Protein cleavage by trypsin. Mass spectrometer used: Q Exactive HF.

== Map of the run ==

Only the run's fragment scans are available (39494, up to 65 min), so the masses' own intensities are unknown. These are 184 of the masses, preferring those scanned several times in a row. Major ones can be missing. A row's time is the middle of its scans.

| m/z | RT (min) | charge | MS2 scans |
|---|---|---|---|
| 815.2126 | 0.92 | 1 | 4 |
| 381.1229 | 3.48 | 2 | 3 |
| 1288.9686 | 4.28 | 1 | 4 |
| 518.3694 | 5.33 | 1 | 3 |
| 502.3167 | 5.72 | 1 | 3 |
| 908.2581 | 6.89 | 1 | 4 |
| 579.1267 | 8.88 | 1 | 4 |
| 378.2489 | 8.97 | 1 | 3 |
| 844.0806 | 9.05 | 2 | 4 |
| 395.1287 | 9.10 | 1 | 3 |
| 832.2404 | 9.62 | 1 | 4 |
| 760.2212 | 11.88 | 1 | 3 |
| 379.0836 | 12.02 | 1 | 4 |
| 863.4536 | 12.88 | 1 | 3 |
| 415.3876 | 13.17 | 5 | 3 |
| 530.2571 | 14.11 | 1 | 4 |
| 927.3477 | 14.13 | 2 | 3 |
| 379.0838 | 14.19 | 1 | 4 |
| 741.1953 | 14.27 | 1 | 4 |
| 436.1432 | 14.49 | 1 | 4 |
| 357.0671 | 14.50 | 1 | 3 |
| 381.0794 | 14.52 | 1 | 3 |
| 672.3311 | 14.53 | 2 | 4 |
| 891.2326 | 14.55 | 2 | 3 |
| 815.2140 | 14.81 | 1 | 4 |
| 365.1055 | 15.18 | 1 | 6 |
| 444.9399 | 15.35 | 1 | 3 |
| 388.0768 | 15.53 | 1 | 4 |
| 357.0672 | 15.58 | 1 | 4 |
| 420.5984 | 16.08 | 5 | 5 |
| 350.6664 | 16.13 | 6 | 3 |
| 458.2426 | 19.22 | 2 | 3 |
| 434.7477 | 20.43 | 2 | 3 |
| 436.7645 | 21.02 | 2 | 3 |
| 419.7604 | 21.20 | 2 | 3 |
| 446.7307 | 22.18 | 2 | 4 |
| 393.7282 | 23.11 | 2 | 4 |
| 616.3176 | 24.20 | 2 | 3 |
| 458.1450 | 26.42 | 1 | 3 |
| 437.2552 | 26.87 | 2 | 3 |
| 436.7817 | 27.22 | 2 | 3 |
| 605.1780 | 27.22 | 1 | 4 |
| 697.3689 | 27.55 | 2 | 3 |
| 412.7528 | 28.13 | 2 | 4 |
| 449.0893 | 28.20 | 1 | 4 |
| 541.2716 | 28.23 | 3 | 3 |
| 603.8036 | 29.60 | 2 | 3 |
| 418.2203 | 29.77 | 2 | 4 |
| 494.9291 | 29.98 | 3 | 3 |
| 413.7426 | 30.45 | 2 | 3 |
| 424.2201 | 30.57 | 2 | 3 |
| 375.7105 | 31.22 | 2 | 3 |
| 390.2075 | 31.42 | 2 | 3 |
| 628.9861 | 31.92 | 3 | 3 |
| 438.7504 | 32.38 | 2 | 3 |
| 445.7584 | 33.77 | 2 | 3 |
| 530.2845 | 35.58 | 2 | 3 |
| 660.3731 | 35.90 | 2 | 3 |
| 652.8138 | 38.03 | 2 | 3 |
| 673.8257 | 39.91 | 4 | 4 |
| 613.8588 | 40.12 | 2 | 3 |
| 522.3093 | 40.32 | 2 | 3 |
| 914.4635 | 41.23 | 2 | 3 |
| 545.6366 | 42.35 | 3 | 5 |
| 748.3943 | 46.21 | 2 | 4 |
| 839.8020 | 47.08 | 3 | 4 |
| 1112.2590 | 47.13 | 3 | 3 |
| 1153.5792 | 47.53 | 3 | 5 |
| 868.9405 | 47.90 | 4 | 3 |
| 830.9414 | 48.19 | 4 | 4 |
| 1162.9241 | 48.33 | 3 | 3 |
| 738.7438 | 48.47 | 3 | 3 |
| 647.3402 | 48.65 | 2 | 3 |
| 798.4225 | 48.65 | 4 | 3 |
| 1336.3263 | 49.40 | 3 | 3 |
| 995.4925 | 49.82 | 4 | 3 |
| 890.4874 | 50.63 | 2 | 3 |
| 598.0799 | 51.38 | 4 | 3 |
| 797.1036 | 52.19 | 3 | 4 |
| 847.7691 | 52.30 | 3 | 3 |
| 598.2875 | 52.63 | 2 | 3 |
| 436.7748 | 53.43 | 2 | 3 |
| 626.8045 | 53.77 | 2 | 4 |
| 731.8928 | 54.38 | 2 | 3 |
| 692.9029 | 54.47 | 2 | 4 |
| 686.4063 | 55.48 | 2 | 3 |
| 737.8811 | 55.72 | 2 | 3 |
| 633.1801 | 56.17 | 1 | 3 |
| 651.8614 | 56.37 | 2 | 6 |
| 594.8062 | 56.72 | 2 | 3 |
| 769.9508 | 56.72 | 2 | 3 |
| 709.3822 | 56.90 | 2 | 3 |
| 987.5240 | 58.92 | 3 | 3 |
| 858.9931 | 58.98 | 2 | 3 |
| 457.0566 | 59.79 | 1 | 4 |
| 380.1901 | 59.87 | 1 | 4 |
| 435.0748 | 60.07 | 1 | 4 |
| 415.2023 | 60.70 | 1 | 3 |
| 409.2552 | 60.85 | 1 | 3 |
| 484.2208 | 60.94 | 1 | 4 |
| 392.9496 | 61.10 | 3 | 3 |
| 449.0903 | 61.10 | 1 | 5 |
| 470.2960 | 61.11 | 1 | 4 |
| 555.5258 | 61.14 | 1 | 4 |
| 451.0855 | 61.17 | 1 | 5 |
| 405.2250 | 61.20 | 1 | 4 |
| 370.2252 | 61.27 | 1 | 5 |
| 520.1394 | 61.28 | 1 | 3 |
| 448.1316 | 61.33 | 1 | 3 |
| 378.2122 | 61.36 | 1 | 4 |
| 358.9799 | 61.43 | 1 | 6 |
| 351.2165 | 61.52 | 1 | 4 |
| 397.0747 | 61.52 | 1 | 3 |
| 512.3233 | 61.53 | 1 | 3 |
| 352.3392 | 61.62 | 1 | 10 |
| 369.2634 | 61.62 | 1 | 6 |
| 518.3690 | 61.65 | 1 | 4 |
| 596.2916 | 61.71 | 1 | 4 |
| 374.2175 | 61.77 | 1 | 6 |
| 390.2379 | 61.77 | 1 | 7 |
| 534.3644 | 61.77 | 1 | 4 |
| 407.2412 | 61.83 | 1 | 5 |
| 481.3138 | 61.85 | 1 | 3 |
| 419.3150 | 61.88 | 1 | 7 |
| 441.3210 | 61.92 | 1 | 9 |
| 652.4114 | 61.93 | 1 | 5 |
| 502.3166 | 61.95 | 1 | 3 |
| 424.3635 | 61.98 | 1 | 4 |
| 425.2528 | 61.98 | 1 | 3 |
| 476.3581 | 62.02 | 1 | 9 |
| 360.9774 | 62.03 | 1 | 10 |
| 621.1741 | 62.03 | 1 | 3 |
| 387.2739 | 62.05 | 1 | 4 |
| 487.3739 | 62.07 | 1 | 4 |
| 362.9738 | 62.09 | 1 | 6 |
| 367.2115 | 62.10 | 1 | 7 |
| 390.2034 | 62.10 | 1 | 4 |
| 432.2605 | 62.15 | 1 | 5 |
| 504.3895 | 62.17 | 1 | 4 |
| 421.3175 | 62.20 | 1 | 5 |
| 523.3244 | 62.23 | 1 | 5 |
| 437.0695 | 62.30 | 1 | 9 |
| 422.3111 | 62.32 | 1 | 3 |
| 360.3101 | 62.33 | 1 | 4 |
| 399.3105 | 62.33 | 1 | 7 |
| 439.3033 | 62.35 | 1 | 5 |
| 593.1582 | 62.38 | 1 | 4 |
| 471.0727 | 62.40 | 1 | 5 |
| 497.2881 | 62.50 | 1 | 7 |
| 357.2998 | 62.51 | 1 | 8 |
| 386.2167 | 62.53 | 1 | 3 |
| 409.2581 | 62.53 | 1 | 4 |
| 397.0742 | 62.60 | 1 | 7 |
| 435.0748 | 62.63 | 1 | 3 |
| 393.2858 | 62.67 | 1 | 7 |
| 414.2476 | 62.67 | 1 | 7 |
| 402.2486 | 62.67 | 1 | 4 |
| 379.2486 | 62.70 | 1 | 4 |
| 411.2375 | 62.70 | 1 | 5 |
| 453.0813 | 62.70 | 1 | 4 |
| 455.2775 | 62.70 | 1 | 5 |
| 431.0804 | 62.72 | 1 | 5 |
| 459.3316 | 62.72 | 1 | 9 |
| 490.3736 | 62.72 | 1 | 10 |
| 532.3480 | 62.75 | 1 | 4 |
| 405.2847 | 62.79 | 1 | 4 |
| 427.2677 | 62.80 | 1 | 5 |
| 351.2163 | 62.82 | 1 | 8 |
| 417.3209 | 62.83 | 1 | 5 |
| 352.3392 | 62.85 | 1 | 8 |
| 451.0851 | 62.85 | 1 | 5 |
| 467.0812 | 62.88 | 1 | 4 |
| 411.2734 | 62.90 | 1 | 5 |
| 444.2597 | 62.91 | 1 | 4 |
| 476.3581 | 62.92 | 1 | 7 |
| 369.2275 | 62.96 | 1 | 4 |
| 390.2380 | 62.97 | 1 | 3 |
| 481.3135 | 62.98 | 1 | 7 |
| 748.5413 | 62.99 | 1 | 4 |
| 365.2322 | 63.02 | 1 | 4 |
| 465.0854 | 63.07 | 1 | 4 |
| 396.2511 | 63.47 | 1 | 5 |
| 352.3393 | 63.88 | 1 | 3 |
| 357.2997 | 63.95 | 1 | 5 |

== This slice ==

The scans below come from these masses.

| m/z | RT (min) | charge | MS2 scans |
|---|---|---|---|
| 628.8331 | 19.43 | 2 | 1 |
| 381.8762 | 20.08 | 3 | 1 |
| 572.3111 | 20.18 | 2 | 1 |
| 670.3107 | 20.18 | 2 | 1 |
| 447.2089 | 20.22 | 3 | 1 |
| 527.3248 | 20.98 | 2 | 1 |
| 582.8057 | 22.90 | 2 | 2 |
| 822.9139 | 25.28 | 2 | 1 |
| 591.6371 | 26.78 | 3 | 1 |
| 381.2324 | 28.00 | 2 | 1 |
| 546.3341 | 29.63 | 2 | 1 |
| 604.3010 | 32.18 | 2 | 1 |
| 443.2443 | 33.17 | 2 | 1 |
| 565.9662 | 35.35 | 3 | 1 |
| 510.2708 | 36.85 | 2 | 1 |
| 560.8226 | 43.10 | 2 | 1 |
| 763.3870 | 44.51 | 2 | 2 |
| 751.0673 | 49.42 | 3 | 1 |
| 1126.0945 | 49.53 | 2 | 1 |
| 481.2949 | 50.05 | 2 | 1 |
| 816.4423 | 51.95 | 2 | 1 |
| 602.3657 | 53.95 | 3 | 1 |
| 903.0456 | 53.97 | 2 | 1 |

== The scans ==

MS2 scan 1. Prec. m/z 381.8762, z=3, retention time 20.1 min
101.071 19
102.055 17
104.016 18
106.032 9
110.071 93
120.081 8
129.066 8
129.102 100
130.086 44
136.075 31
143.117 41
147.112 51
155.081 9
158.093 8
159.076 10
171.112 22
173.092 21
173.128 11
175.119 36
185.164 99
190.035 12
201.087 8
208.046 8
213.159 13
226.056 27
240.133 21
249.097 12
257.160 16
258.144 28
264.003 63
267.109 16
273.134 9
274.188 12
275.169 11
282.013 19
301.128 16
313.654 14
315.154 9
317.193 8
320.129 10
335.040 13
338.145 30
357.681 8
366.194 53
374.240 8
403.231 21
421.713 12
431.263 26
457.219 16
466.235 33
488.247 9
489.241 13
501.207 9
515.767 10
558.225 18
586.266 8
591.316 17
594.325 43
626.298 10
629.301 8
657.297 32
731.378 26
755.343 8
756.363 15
Candidate: LVAEHYGVQK (prob. 0.99)
Peak assignments: 147.11 is y1+ +K, 275.17 is y2+ +Q, 374.24 is y3+ +V, 431.26 is y4+ +G, 594.33 is y5+ +Y, 731.38 is y6+ +H, 366.19 is y6++, 466.24 is y8++ +AE, 515.77 is y9++ +V, 213.16 is b2+ +LV, 129.10 is y1-H2O+, 130.09 is y1-NH3+, 257.16 is y2-H2O+, 258.14 is y2-NH3+, 357.68 is y6-NH3++, 421.71 is y7-H2O++, 185.16 is a2+, 143.12 is int. VA-CO, 171.11 is int. VA, 173.09 is int. AE-CO, 201.09 is int. AE, 249.10 is int. EH-H2O, 267.11 is int. EH, 273.13 is int. HY-CO, 301.13 is int. HY, 338.15 is int. AEH, 457.22 is int. HYGV, 501.21 is int. AEHY, 101.07 is imm Q, 102.06 is imm E, 110.07 is imm H, 136.08 is imm Y
Probable second peptide in the scan: VTWEHGDAAR/3 at m/z 381.18, with 175.12 is y1+, 317.19 is y3+, 489.24 is y5+, 626.30 is y6+, 755.34 is y7+

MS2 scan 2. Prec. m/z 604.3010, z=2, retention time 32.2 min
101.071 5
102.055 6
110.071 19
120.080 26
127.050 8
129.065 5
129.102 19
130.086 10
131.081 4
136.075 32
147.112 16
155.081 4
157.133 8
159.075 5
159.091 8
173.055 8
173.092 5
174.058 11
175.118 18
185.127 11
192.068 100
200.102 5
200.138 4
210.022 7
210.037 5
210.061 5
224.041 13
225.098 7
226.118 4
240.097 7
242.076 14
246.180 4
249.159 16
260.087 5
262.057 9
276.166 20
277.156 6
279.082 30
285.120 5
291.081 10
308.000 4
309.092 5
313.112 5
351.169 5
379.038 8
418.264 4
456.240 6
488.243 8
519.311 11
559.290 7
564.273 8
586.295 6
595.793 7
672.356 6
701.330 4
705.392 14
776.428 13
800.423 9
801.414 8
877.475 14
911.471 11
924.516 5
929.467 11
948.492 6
Candidate: GDSATAWTTAVK (prob. 0.99)
Peak assignments: 147.11 is y1+ +K, 246.18 is y2+ +V, 418.26 is y4+ +TA, 519.31 is y5+ +T, 705.39 is y6+ +W, 776.43 is y7+ +A, 877.48 is y8+ +T, 173.06 is b2+ +GD, 260.09 is b3+ +S, 129.10 is y1-H2O+, 130.09 is y1-NH3+, 242.08 is b3-H2O+, 313.11 is b4-H2O+, 159.09 is imm W

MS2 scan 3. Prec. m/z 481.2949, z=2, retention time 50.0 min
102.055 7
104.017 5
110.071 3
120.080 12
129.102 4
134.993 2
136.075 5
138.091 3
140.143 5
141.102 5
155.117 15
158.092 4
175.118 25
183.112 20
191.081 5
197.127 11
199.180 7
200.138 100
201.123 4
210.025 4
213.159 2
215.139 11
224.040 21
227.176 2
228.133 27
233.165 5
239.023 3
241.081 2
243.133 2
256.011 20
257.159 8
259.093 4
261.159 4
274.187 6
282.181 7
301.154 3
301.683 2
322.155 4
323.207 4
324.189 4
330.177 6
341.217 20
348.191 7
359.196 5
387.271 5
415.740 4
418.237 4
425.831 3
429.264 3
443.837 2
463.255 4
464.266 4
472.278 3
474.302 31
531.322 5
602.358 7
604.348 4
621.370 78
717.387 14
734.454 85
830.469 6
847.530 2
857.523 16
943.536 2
Candidate: NLLFSIVR (prob. 0.99)
Peak assignments: 175.12 is y1+ +R, 274.19 is y2+ +V, 387.27 is y3+ +I, 474.30 is y4+ +S, 621.37 is y5+ +F, 734.45 is y6+ +L, 847.53 is y7+ +L, 228.13 is b2+ +NL, 341.22 is b3+ +L, 158.09 is y1-NH3+, 257.16 is y2-NH3+, 604.35 is y5-NH3+, 323.21 is b3-H2O+, 324.19 is b3-NH3+, 200.14 is a2+, 183.11 is int. SI-H2O, 199.18 is int. LL-CO, 201.12 is int. SI, 213.16 is int. IV, 227.18 is int. LL, 233.17 is int. LF-CO, 261.16 is int. LF, 348.19 is int. LFS, 120.08 is imm F

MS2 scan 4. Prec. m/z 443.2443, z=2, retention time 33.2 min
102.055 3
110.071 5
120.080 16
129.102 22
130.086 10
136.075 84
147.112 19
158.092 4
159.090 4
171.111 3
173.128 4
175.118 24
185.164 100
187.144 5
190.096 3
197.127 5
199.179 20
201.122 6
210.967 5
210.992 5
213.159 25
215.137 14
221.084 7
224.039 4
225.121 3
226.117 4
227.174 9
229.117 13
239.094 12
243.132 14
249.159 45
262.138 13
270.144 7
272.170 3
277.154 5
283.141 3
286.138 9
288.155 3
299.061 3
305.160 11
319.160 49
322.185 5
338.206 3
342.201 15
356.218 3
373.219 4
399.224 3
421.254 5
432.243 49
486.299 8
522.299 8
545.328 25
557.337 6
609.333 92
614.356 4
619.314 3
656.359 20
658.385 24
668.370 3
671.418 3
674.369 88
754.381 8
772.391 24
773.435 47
Candidate: LYSTVFR (prob. 0.99)
Peak assignments: 175.12 is y1+ +R, 322.19 is y2+ +F, 421.25 is y3+ +V, 522.30 is y4+ +T, 609.33 is y5+ +S, 772.39 is y6+ +Y, 277.15 is b2+ +LY, 158.09 is y1-NH3+, 305.16 is y2-NH3+, 754.38 is y6-H2O+, 249.16 is a2+, 270.14 is int. STV-H2O, 288.16 is int. STV, 120.08 is imm F, 136.08 is imm Y
Probable second peptide in the scan: IVEILGDK/2 at m/z 443.76, with 147.11 is y1+, 213.16 is b2+, 262.14 is y2+, 319.16 is y3+, 342.20 is b3+, 432.24 is y4+, 545.33 is y5+, 674.37 is y6+, 773.44 is y7+

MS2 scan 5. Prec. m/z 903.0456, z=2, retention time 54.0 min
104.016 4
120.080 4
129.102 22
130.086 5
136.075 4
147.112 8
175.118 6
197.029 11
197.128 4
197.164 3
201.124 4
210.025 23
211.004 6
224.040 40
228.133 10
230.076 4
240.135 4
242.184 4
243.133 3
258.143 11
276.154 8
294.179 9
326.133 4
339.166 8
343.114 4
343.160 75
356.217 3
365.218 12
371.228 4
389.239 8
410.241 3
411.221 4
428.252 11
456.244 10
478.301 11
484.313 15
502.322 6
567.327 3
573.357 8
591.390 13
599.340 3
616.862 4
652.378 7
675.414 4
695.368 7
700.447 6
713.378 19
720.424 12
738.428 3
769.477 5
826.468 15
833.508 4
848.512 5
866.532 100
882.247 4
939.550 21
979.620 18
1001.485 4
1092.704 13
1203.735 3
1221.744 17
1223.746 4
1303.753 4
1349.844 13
Candidate: INDIKELLPPVALLEK (prob. 0.99)
Peak assignments: 147.11 is y1+ +K, 276.15 is y2+ +E, 389.24 is y3+ +L, 502.32 is y4+ +L, 573.36 is y5+ +A, 769.48 is y7+ +PV, 866.53 is y8+ +P, 979.62 is y9+ +L, 1092.70 is y10+ +L, 1221.74 is y11+ +E, 1349.84 is y12+ +K, 675.41 is y12++, 228.13 is b2+ +IN, 343.16 is b3+ +D, 456.24 is b4+ +I, 713.38 is b6+ +KE, 826.47 is b7+ +L, 939.55 is b8+ +L, 567.33 is b10++ +PP, 616.86 is b11++ +V, 1303.75 is b12+ +A, 652.38 is b12++, 129.10 is y1-H2O+, 130.09 is y1-NH3+, 258.14 is y2-H2O+, 371.23 is y3-H2O+, 484.31 is y4-H2O+, 848.51 is y8-H2O+, 1203.74 is y11-H2O+, 326.13 is b3-NH3+, 695.37 is b6-H2O+, 428.25 is a4+, 197.13 is int. PV, 230.08 is int. ND, 242.18 is int. IK, 243.13 is int. EL, 294.18 is int. PPV, 356.22 is int. ELL, 365.22 is int. PPVA, 478.30 is int. PPVAL

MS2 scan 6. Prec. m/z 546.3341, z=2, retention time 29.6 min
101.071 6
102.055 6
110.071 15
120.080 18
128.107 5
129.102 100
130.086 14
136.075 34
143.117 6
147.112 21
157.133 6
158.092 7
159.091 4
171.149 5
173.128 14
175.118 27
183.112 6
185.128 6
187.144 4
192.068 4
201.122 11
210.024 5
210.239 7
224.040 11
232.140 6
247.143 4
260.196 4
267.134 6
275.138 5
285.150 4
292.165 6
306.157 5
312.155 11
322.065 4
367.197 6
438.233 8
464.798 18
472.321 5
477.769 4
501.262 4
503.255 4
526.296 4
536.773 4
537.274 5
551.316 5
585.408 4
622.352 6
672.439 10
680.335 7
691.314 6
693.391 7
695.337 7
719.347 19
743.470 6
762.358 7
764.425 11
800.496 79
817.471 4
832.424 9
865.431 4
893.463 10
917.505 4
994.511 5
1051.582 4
Candidate: YKGASILLAR (prob. 0.99)
Peak assignments: 175.12 is y1+ +R, 472.32 is y4+ +LLA, 585.41 is y5+ +I, 672.44 is y6+ +S, 743.47 is y7+ +A, 800.50 is y8+ +G, 464.80 is y9++ +K, 292.17 is b2+ +YK, 158.09 is y1-NH3+, 275.14 is b2-NH3+, 136.08 is imm Y

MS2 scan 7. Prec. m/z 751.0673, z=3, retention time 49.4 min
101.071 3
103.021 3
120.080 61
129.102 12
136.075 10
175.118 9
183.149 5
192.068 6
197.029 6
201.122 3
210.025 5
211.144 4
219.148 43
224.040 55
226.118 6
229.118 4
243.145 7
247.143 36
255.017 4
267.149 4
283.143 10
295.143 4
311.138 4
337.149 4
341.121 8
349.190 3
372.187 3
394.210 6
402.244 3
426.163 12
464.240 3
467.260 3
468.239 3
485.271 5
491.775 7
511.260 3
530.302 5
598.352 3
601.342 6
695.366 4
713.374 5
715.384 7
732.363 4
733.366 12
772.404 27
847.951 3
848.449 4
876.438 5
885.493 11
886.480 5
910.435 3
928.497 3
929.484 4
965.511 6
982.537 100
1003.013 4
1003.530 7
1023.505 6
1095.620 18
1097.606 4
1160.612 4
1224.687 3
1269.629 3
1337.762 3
Candidate: VFFYDIENKLPLGNAQQVR (prob. 0.99)
Peak assignments: 175.12 is y1+ +R, 402.24 is y3+ +QV, 530.30 is y4+ +Q, 601.34 is y5+ +A, 715.38 is y6+ +N, 772.40 is y7+ +G, 885.49 is y8+ +L, 982.54 is y9+ +P, 491.78 is y9++, 1095.62 is y10+ +L, 1337.76 is y12+ +NK, 847.95 is y15++ +DIE, 929.48 is y16++ +Y, 1003.01 is y17++ +F, 247.14 is b2+ +VF, 394.21 is b3+ +F, 1269.63 is b10+, 965.51 is y9-NH3+, 219.15 is a2+, 183.15 is int. LP-CO, 201.12 is int. DI-CO, 211.14 is int. LP, 229.12 is int. DI, 243.15 is int. NK, 267.15 is int. FF-CO, 283.14 is int. FY-CO, 295.14 is int. FF, 311.14 is int. FY, 372.19 is int. ENK, 426.16 is int. FYD, 485.27 is int. IENK, 101.07 is imm Q, 120.08 is imm F, 136.08 is imm Y, 848.45 is y15++ isotope

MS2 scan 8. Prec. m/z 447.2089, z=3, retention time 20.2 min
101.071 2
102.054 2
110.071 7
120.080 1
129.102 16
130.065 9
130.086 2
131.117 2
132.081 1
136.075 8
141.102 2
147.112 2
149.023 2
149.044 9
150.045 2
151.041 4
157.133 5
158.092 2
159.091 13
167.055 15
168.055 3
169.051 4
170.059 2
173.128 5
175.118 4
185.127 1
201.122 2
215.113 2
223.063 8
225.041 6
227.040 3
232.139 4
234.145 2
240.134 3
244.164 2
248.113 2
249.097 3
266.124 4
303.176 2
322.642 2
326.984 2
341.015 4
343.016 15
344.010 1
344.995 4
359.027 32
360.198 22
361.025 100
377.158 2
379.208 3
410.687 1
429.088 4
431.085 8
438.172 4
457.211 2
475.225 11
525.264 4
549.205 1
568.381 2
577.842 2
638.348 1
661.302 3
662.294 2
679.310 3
Candidate: LQHQGDWDGAGR (prob. 0.99)
Peak assignments: 175.12 is y1+ +R, 232.14 is y2+ +G, 303.18 is y3+ +A, 360.20 is y4+ +G, 475.23 is y5+ +D, 661.30 is y6+ +W, 379.21 is b3+ +LQH, 679.31 is b6+ +QGD, 158.09 is y1-NH3+, 215.11 is y2-NH3+, 457.21 is y5-H2O+, 322.64 is y6-NH3++, 662.29 is b6-NH3+, 438.17 is int. HQGD, 101.07 is imm Q, 110.07 is imm H, 159.09 is imm W

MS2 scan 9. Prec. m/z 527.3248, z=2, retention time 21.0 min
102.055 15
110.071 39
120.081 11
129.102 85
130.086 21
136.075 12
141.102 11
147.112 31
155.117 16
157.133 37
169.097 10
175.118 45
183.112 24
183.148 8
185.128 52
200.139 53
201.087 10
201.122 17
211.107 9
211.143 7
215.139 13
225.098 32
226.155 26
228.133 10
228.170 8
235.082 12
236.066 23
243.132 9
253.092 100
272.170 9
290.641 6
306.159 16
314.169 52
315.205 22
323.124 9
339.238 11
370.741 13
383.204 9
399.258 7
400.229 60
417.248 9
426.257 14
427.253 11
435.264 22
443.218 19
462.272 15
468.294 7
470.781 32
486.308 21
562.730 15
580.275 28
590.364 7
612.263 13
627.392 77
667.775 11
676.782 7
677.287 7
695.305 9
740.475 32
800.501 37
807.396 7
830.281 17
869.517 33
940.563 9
Candidate: LAEIVKPQR (prob. 0.99)
Peak assignments: 175.12 is y1+ +R, 400.23 is y3+ +PQ, 627.39 is y5+ +VK, 740.48 is y6+ +I, 370.74 is y6++, 869.52 is y7+ +E, 435.26 is y7++, 940.56 is y8+ +A, 470.78 is y8++, 185.13 is b2+ +LA, 314.17 is b3+ +E, 427.25 is b4+ +I, 383.20 is y3-NH3+, 426.26 is y7-H2O++, 462.27 is y8-NH3++, 157.13 is a2+, 399.26 is a4+, 102.06 is imm E

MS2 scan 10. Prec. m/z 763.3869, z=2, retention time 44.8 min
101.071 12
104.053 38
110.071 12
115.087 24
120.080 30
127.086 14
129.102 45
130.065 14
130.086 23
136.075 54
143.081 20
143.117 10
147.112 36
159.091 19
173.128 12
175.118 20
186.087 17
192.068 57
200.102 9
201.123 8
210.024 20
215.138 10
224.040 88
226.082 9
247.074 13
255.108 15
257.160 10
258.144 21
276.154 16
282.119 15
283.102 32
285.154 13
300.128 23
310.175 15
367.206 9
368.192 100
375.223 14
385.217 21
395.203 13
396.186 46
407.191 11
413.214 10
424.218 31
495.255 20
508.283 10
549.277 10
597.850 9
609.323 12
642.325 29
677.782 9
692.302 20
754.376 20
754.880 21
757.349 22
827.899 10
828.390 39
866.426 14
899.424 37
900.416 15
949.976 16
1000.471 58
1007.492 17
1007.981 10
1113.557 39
Candidate: QGGGILTAADFANYK (prob. 0.99)
Peak assignments: 147.11 is y1+ +K, 310.18 is y2+ +Y, 424.22 is y3+ +N, 495.26 is y4+ +A, 642.33 is y5+ +F, 757.35 is y6+ +D, 828.39 is y7+ +A, 899.42 is y8+ +A, 1000.47 is y9+ +T, 1113.56 is y10+ +L, 186.09 is b2+ +QG, 300.13 is b4+ +GG, 413.21 is b5+ +I, 129.10 is y1-H2O+, 130.09 is y1-NH3+, 407.19 is y3-NH3+, 226.08 is b3-NH3+, 282.12 is b4-H2O+, 283.10 is b4-NH3+, 395.20 is b5-H2O+, 396.19 is b5-NH3+, 508.28 is b6-H2O+, 866.43 is b10-H2O+, 101.07 is a1+, 385.22 is a5+, 754.38 is prec-H2O++, 115.09 is int. AA-CO, 143.08 is int. AA, 215.14 is int. LT, 285.15 is int. GGGI, 120.08 is imm F, 136.08 is imm Y, 754.88 is prec-H2O++ isotope

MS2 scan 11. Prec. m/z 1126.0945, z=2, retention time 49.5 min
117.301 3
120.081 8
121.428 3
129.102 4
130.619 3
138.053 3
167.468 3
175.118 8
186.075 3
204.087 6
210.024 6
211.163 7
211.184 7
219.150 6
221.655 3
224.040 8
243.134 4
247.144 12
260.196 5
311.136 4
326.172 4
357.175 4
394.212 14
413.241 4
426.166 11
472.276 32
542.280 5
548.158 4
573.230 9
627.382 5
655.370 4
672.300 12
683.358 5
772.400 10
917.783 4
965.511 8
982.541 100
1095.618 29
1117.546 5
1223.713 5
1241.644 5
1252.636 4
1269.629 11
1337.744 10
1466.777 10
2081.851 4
The same neutral mass as scan 7, in a different charge state and at about the same time. Recurring here: that scan's b2+, b3+, b10+, y1+, y7+, y9+, y10+ and y12+.
Candidate: VFFYDIENKLPLGNAQQVR (prob. 0.99)
Peak assignments: 175.12 is y1+ +R, 772.40 is y7+, 982.54 is y9+ +PL, 1095.62 is y10+ +L, 1223.71 is y11+ +K, 1337.74 is y12+ +N, 1466.78 is y13+ +E, 247.14 is b2+ +VF, 394.21 is b3+ +F, 672.30 is b5+ +YD, 1269.63 is b10+, 965.51 is y9-NH3+, 1252.64 is b10-NH3+, 219.15 is a2+, 1241.64 is a10+, 243.13 is int. IE, 311.14 is int. FY, 357.18 is int. IEN, 426.17 is int. FYD, 573.23 is int. FFYD, 120.08 is imm F

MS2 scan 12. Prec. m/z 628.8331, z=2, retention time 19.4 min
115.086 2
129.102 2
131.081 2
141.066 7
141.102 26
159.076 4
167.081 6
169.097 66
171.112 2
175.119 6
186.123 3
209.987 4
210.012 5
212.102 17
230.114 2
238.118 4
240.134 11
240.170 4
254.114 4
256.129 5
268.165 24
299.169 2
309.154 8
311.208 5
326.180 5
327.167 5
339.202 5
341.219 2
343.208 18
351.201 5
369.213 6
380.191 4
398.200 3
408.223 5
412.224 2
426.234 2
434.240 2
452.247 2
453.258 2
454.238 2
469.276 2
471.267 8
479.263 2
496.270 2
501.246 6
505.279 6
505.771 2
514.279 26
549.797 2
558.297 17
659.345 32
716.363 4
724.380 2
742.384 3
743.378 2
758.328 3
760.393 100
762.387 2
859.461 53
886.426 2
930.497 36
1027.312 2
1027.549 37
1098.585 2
Candidate: ASAPAVTTSQPAR (prob. 0.99)
Peak assignments: 175.12 is y1+ +R, 343.21 is y3+ +PA, 471.27 is y4+ +Q, 558.30 is y5+ +S, 659.35 is y6+ +T, 760.39 is y7+ +T, 859.46 is y8+ +V, 930.50 is y9+ +A, 1027.55 is y10+ +P, 514.28 is y10++, 1098.59 is y11+ +A, 549.80 is y11++, 159.08 is b2+ +AS, 230.11 is b3+ +A, 327.17 is b4+ +P, 398.20 is b5+ +A, 326.18 is y3-NH3+, 453.26 is y4-H2O+, 454.24 is y4-NH3+, 742.38 is y7-H2O+, 505.28 is y10-H2O++, 141.07 is b2-H2O+, 212.10 is b3-H2O+, 309.15 is b4-H2O+, 380.19 is b5-H2O+, 479.26 is b6-H2O+, 131.08 is a2+, 299.17 is a4+, 141.10 is int. AP-CO, 169.10 is int. AP, 171.11 is int. AV, 238.12 is int. SAP-H2O, 240.13 is int. APA, 256.13 is int. SAP, 268.17 is int. PAV, 339.20 is int. APAV, 369.21 is int. PAVT

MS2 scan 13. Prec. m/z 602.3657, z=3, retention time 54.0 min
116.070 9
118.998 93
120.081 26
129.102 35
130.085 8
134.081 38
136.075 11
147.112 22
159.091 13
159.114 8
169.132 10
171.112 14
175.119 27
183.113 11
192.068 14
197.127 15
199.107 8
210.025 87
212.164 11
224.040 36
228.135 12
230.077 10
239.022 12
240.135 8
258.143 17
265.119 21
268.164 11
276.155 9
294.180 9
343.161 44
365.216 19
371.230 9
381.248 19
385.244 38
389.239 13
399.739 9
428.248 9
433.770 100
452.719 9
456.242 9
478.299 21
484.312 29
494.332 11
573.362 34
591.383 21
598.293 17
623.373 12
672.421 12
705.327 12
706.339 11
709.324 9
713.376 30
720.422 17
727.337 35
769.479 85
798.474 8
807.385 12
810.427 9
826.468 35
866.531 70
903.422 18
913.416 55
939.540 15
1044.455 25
Same neutral mass as scan 5, at another charge and at about the same time. The peaks in common include scan 5's b7+, b8+, y1+, y2+, y3+, y5+, y7+ and y8+.
Candidate: INDIKELLPPVALLEK (prob. 0.99)
Peak assignments: 147.11 is y1+ +K, 276.16 is y2+ +E, 389.24 is y3+ +L, 573.36 is y5+ +AL, 672.42 is y6+ +V, 769.48 is y7+ +P, 385.24 is y7++, 866.53 is y8+ +P, 433.77 is y8++, 228.14 is b2+ +IN, 343.16 is b3+ +D, 456.24 is b4+ +I, 713.38 is b6+ +KE, 826.47 is b7+ +L, 939.54 is b8+ +L, 129.10 is y1-H2O+, 130.09 is y1-NH3+, 258.14 is y2-H2O+, 371.23 is y3-H2O+, 484.31 is y4-H2O+, 428.25 is a4+, 798.47 is a7+, 268.16 is int. PVA, 294.18 is int. PPV, 365.22 is int. PPVA, 381.25 is int. PVAL, 478.30 is int. PPVAL, 494.33 is int. PVALL, 591.38 is int. PPVALL, 623.37 is int. PVALLE

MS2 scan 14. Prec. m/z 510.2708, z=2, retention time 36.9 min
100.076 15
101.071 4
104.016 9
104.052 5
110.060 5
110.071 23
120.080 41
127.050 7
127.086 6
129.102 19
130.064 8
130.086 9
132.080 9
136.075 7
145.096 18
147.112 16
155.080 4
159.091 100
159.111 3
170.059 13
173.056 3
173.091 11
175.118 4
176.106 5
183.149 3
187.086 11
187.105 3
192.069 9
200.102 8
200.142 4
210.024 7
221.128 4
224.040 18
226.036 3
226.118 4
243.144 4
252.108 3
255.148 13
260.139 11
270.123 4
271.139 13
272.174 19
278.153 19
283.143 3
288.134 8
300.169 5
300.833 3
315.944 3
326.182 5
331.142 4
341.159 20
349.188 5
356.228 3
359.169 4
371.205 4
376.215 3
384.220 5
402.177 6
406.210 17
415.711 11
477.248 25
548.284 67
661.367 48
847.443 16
Candidate: ATWLAAGAMK (prob. 0.99)
Peak assignments: 147.11 is y1+ +K, 278.15 is y2+ +M, 349.19 is y3+ +A, 406.21 is y4+ +G, 477.25 is y5+ +A, 548.28 is y6+ +A, 661.37 is y7+ +L, 847.44 is y8+ +W, 173.09 is b2+ +AT, 359.17 is b3+ +W, 129.10 is y1-H2O+, 130.09 is y1-NH3+, 260.14 is y2-H2O+, 415.71 is y8-NH3++, 155.08 is b2-H2O+, 341.16 is b3-H2O+, 145.10 is a2+, 200.10 is int. AAG, 270.12 is int. TW-H2O, 271.14 is int. AAGA, 272.17 is int. WL-CO, 288.13 is int. TW, 300.17 is int. WL, 331.14 is int. AGAM, 371.21 is int. WLA, 104.05 is imm M, 159.09 is imm W

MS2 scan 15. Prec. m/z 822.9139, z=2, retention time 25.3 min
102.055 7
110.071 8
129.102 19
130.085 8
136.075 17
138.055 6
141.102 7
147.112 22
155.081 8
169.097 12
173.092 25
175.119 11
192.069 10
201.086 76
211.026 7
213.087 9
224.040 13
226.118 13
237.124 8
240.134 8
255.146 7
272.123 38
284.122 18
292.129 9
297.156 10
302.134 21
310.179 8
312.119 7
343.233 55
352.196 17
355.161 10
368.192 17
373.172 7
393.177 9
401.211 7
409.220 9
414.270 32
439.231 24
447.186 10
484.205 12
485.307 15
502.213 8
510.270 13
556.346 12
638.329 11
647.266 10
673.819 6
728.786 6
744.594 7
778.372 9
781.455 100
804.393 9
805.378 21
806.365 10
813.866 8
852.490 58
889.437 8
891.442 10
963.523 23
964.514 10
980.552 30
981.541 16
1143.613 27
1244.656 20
Candidate: AEAETYQAPQAAAPVK (prob. 0.99)
Peak assignments: 147.11 is y1+ +K, 343.23 is y3+ +PV, 414.27 is y4+ +A, 485.31 is y5+ +A, 556.35 is y6+ +A, 781.46 is y8+ +PQ, 852.49 is y9+ +A, 980.55 is y10+ +Q, 1143.61 is y11+ +Y, 1244.66 is y12+ +T, 201.09 is b2+ +AE, 272.12 is b3+ +A, 502.21 is b5+ +ET, 129.10 is y1-H2O+, 130.09 is y1-NH3+, 963.52 is y10-NH3+, 484.21 is b5-H2O+, 647.27 is b6-H2O+, 173.09 is a2+, 141.10 is int. AP-CO, 169.10 is int. AP, 226.12 is int. PQ, 240.13 is int. AAP, 284.12 is int. AET-H2O, 292.13 is int. YQ, 297.16 is int. QAP, 302.13 is int. AET, 368.19 is int. APQA, 393.18 is int. TYQ, 439.23 is int. PQAAA, 102.06 is imm E, 136.08 is imm Y

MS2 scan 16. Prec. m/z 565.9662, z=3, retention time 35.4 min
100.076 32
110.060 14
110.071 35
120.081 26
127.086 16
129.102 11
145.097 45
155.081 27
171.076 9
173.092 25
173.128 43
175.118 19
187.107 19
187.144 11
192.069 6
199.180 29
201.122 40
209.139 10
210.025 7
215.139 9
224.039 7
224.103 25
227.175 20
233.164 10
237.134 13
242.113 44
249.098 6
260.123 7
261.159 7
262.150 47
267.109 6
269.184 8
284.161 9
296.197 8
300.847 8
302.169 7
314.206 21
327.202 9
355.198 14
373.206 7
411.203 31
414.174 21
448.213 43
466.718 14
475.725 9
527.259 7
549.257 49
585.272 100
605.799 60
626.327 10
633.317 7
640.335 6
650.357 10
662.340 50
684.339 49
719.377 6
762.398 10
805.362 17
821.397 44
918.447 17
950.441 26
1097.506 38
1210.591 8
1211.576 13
Candidate: ATSLLLFEHVHGESR (prob. 0.99)
Peak assignments: 175.12 is y1+ +R, 262.15 is y2+ +S, 448.21 is y4+ +GE, 585.27 is y5+ +H, 684.34 is y6+ +V, 821.40 is y7+ +H, 411.20 is y7++, 950.44 is y8+ +E, 475.73 is y8++, 1097.51 is y9+ +F, 549.26 is y9++, 1210.59 is y10+ +L, 605.80 is y10++, 662.34 is y11++ +L, 762.40 is y13++ +SL, 173.09 is b2+ +AT, 260.12 is b3+ +S, 373.21 is b4+ +L, 466.72 is y8-H2O++, 155.08 is b2-H2O+, 242.11 is b3-H2O+, 355.20 is b4-H2O+, 145.10 is a2+, 173.13 is int. SL-CO, 199.18 is int. LL-CO, 201.12 is int. SL, 209.14 is int. HV-CO, 227.18 is int. LL, 233.16 is int. LF-CO, 237.13 is int. HV, 249.10 is int. EH-H2O, 261.16 is int. LF, 267.11 is int. EH, 284.16 is int. TSL-H2O, 296.20 is int. SLL-H2O, 302.17 is int. TSL, 314.21 is int. SLL, 414.17 is int. FEH, 527.26 is int. LFEH, 110.07 is imm H, 120.08 is imm F

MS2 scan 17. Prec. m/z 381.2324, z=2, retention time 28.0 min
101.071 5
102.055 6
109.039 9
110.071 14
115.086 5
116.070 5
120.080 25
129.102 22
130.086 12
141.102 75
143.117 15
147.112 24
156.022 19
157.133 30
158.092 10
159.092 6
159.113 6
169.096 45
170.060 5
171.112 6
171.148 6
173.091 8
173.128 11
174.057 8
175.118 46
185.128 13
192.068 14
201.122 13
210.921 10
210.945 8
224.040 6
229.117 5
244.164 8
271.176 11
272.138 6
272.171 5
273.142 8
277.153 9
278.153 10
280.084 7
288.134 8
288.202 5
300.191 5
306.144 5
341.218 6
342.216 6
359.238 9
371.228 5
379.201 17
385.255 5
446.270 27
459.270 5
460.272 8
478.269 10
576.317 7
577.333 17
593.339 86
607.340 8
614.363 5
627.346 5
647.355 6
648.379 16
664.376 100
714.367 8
Candidate: LAVVTMK (prob. 0.99)
Peak assignments: 147.11 is y1+ +K, 278.15 is y2+ +M, 379.20 is y3+ +T, 478.27 is y4+ +V, 577.33 is y5+ +V, 648.38 is y6+ +A, 185.13 is b2+ +LA, 129.10 is y1-H2O+, 130.09 is y1-NH3+, 157.13 is a2+

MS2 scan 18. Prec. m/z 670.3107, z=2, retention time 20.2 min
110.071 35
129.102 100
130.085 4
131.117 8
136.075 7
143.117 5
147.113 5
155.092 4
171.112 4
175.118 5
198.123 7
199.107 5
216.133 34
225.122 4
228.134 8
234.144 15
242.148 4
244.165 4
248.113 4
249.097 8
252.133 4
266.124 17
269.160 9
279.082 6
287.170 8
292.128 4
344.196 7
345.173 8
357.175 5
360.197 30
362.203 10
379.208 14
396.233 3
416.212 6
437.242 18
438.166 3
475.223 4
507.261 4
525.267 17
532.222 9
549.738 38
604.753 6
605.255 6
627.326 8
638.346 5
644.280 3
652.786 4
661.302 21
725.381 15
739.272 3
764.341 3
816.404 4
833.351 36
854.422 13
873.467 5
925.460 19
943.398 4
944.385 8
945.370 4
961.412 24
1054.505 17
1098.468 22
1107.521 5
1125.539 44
Same neutral mass as scan 8, in a different charge state and at about the same time. Recurring here: scan 8's b3+, y1+, y4+, y5+ and y6+.
Candidate: LQHQGDWDGAGR (prob. 0.99)
Peak assignments: 175.12 is y1+ +R, 360.20 is y4+ +GAG, 475.22 is y5+ +D, 661.30 is y6+ +W, 833.35 is y8+ +GD, 961.41 is y9+ +Q, 1098.47 is y10+ +H, 549.74 is y10++, 242.15 is b2+ +LQ, 379.21 is b3+ +H, 507.26 is b4+ +Q, 644.28 is y6-NH3+, 943.40 is y9-H2O+, 944.39 is y9-NH3+, 604.75 is y11-H2O++, 605.26 is y11-NH3++, 225.12 is b2-NH3+, 110.07 is imm H
Probable second peptide in the scan: SKAEAESLYQSK/2 at m/z 670.84, with 147.11 is y1+, 216.13 is b2+, 234.14 is y2+, 287.17 is b3+, 362.20 is y3+, 416.21 is b4+, 525.27 is y4+, 638.35 is y5+, 725.38 is y6+, 816.40 is b8+, 854.42 is y7+, 925.46 is y8+, 1054.51 is y9+, 1107.52 is b10+, 1125.54 is y10+

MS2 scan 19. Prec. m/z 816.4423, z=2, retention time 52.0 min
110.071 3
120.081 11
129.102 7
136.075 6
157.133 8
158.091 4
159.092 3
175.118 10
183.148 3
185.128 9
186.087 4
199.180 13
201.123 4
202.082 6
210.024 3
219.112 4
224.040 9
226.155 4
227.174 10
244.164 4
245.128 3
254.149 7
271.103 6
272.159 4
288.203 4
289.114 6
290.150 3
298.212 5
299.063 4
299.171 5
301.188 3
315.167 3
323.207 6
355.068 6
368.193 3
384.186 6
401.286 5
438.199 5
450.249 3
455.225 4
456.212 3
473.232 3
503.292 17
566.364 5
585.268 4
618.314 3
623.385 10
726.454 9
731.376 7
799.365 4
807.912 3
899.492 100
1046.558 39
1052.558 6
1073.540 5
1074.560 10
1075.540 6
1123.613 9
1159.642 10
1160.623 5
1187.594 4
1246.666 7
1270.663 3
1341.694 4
Candidate: ALSNSLFPALDSQLR (prob. 0.99)
Peak assignments: 175.12 is y1+ +R, 288.20 is y2+ +L, 503.29 is y4+ +SQ, 618.31 is y5+ +D, 899.49 is y8+ +PAL, 450.25 is y8++, 1046.56 is y9+ +F, 1159.64 is y10+ +L, 1246.67 is y11+ +S, 185.13 is b2+ +AL, 272.16 is b3+ +S, 473.23 is b5+ +NS, 158.09 is y1-NH3+, 254.15 is b3-H2O+, 368.19 is b4-H2O+, 455.23 is b5-H2O+, 157.13 is a2+, 244.16 is a3+, 201.12 is int. LS, 202.08 is int. SN, 245.13 is int. FP, 271.10 is int. SNS-H2O, 289.11 is int. SNS, 315.17 is int. LSN, 120.08 is imm F

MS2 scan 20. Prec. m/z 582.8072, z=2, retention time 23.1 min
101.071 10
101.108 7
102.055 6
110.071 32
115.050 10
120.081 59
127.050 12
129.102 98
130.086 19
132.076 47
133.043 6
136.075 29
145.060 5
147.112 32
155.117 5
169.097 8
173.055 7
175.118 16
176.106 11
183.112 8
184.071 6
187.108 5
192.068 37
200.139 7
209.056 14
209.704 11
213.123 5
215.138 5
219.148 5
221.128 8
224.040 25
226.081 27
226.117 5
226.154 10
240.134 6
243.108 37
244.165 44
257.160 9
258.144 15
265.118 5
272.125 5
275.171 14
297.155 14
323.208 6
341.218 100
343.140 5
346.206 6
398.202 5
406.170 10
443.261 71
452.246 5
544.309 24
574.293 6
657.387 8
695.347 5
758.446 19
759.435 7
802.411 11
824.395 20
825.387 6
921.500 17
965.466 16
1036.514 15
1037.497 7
Candidate: KAYGQFEPPK (prob. 0.98)
Peak assignments: 147.11 is y1+ +K, 244.17 is y2+ +P, 341.22 is y3+ +P, 802.41 is y7+, 965.47 is y8+ +Y, 1036.51 is y9+ +A, 200.14 is b2+ +KA, 695.35 is b6+, 824.40 is b7+ +E, 129.10 is y1-H2O+, 130.09 is y1-NH3+, 226.15 is y2-H2O+, 323.21 is y3-H2O+, 452.25 is y4-H2O+, 183.11 is b2-NH3+, 101.11 is a1+, 574.29 is prec-NH3++, 101.07 is imm Q, 102.06 is imm E, 120.08 is imm F, 136.08 is imm Y
Probable second peptide in the scan: NQYTITPAQK/2 at m/z 582.31, with 243.11 is b2+, 275.17 is y2+, 346.21 is y3+, 406.17 is b3+, 443.26 is y4+, 544.31 is y5+, 657.39 is y6+, 921.50 is y8+

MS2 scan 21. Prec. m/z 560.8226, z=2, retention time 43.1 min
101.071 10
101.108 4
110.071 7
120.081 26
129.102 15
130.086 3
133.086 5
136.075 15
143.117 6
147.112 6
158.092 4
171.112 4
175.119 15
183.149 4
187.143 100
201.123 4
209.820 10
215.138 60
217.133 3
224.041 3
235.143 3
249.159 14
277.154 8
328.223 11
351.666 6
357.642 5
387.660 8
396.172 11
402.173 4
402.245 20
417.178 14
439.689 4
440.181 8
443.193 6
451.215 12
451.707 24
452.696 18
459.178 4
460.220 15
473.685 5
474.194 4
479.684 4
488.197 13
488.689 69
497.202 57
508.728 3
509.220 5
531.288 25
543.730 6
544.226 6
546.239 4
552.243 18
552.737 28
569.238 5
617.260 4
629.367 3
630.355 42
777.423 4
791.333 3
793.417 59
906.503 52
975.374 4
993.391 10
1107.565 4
Candidate: TLLYVEGLGR (prob. 0.99)
Peak assignments: 175.12 is y1+ +R, 402.25 is y4+ +GLG, 531.29 is y5+ +E, 630.36 is y6+ +V, 793.42 is y7+ +Y, 906.50 is y8+ +L, 215.14 is b2+ +TL, 328.22 is b3+ +L, 158.09 is y1-NH3+, 187.14 is a2+, 143.12 is int. GL-CO, 171.11 is int. GL, 249.16 is int. LY-CO, 277.15 is int. LY, 136.08 is imm Y

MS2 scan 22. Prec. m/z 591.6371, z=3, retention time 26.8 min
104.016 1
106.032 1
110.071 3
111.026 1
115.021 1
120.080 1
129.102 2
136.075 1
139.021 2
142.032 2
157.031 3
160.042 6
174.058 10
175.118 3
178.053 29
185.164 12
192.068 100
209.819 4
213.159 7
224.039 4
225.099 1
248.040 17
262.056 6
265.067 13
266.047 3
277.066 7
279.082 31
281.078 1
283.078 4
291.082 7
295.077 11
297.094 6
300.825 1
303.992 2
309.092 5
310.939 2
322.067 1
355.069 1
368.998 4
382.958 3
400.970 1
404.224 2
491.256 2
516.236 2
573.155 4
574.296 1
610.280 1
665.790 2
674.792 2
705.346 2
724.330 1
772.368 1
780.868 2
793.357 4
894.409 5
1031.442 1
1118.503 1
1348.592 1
Candidate: IVLVETSHTGNMGSTAR (prob. 0.90)
Peak assignments: 175.12 is y1+ +R, 491.26 is y5+, 793.36 is y8+ +GNM, 894.41 is y9+ +T, 516.24 is y10++ +H, 1118.50 is y11+ +S, 610.28 is y12++ +T, 1348.59 is y13+ +E, 674.79 is y13++, 724.33 is y14++ +V, 780.87 is y15++ +L, 213.16 is b2+ +IV, 665.79 is y13-H2O++, 772.37 is y15-NH3++, 705.35 is b14-NH3++, 185.16 is a2+, 110.07 is imm H

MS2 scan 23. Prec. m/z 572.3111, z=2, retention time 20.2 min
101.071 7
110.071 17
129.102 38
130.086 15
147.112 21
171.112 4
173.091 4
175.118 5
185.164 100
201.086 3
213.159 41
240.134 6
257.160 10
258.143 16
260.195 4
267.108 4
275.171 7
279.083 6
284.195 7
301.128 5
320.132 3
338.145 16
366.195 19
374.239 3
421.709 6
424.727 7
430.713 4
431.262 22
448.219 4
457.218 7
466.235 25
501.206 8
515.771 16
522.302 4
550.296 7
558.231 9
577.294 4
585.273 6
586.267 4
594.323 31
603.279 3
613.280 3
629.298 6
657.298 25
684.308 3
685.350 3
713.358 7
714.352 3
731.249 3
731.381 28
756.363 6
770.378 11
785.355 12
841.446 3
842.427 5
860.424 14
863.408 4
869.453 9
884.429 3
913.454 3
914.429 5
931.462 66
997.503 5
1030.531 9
The same neutral mass as scan 1, in a different charge state and at about the same time. The peaks in common include scan 1's y2+, y3+, y4+, y5+, y6+, y6++, y8++ and y9++.
Candidate: LVAEHYGVQK (prob. 0.99)
Peak assignments: 147.11 is y1+ +K, 275.17 is y2+ +Q, 374.24 is y3+ +V, 431.26 is y4+ +G, 594.32 is y5+ +Y, 731.38 is y6+ +H, 366.20 is y6++, 860.42 is y7+ +E, 430.71 is y7++, 931.46 is y8+ +A, 466.24 is y8++, 1030.53 is y9+ +V, 515.77 is y9++, 213.16 is b2+ +LV, 284.20 is b3+ +A, 550.30 is b5+ +EH, 713.36 is b6+ +Y, 770.38 is b7+ +G, 869.45 is b8+ +V, 997.50 is b9+ +Q, 129.10 is y1-H2O+, 130.09 is y1-NH3+, 257.16 is y2-H2O+, 258.14 is y2-NH3+, 577.29 is y5-NH3+, 714.35 is y6-NH3+, 421.71 is y7-H2O++, 913.45 is y8-H2O+, 914.43 is y8-NH3+, 185.16 is a2+, 522.30 is a5+, 171.11 is int. VA, 173.09 is int. AE-CO, 201.09 is int. AE, 267.11 is int. EH, 301.13 is int. HY, 320.13 is int. AEH-H2O, 338.15 is int. AEH, 448.22 is int. YGVQ, 457.22 is int. HYGV, 501.21 is int. AEHY, 101.07 is imm Q, 110.07 is imm H

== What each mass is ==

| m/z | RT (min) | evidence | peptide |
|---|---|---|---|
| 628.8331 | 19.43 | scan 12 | ASAPAVTTSQPAR |
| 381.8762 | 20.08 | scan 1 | LVAEHYGVQK |
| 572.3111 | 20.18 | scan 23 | LVAEHYGVQK |
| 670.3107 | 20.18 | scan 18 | LQHQGDWDGAGR |
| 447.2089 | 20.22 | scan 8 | LQHQGDWDGAGR |
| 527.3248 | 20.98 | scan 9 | LAEIVKPQR |
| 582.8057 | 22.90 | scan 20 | KAYGQFEPPK |
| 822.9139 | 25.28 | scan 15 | AEAETYQAPQAAAPVK |
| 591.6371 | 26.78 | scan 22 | IVLVETSHTGNMGSTAR |
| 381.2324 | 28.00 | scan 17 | LAVVTMK |
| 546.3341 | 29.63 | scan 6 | YKGASILLAR |
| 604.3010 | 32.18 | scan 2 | GDSATAWTTAVK |
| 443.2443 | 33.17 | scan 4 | LYSTVFR |
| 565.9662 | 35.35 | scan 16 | ATSLLLFEHVHGESR |
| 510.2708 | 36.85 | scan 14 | ATWLAAGAMK |
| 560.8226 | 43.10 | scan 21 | TLLYVEGLGR |
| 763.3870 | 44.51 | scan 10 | QGGGILTAADFANYK |
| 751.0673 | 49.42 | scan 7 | VFFYDIENKLPLGNAQQVR |
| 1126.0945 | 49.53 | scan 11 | VFFYDIENKLPLGNAQQVR |
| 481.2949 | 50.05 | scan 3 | NLLFSIVR |
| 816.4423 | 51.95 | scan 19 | ALSNSLFPALDSQLR |
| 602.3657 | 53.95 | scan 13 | INDIKELLPPVALLEK |
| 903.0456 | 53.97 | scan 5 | INDIKELLPPVALLEK |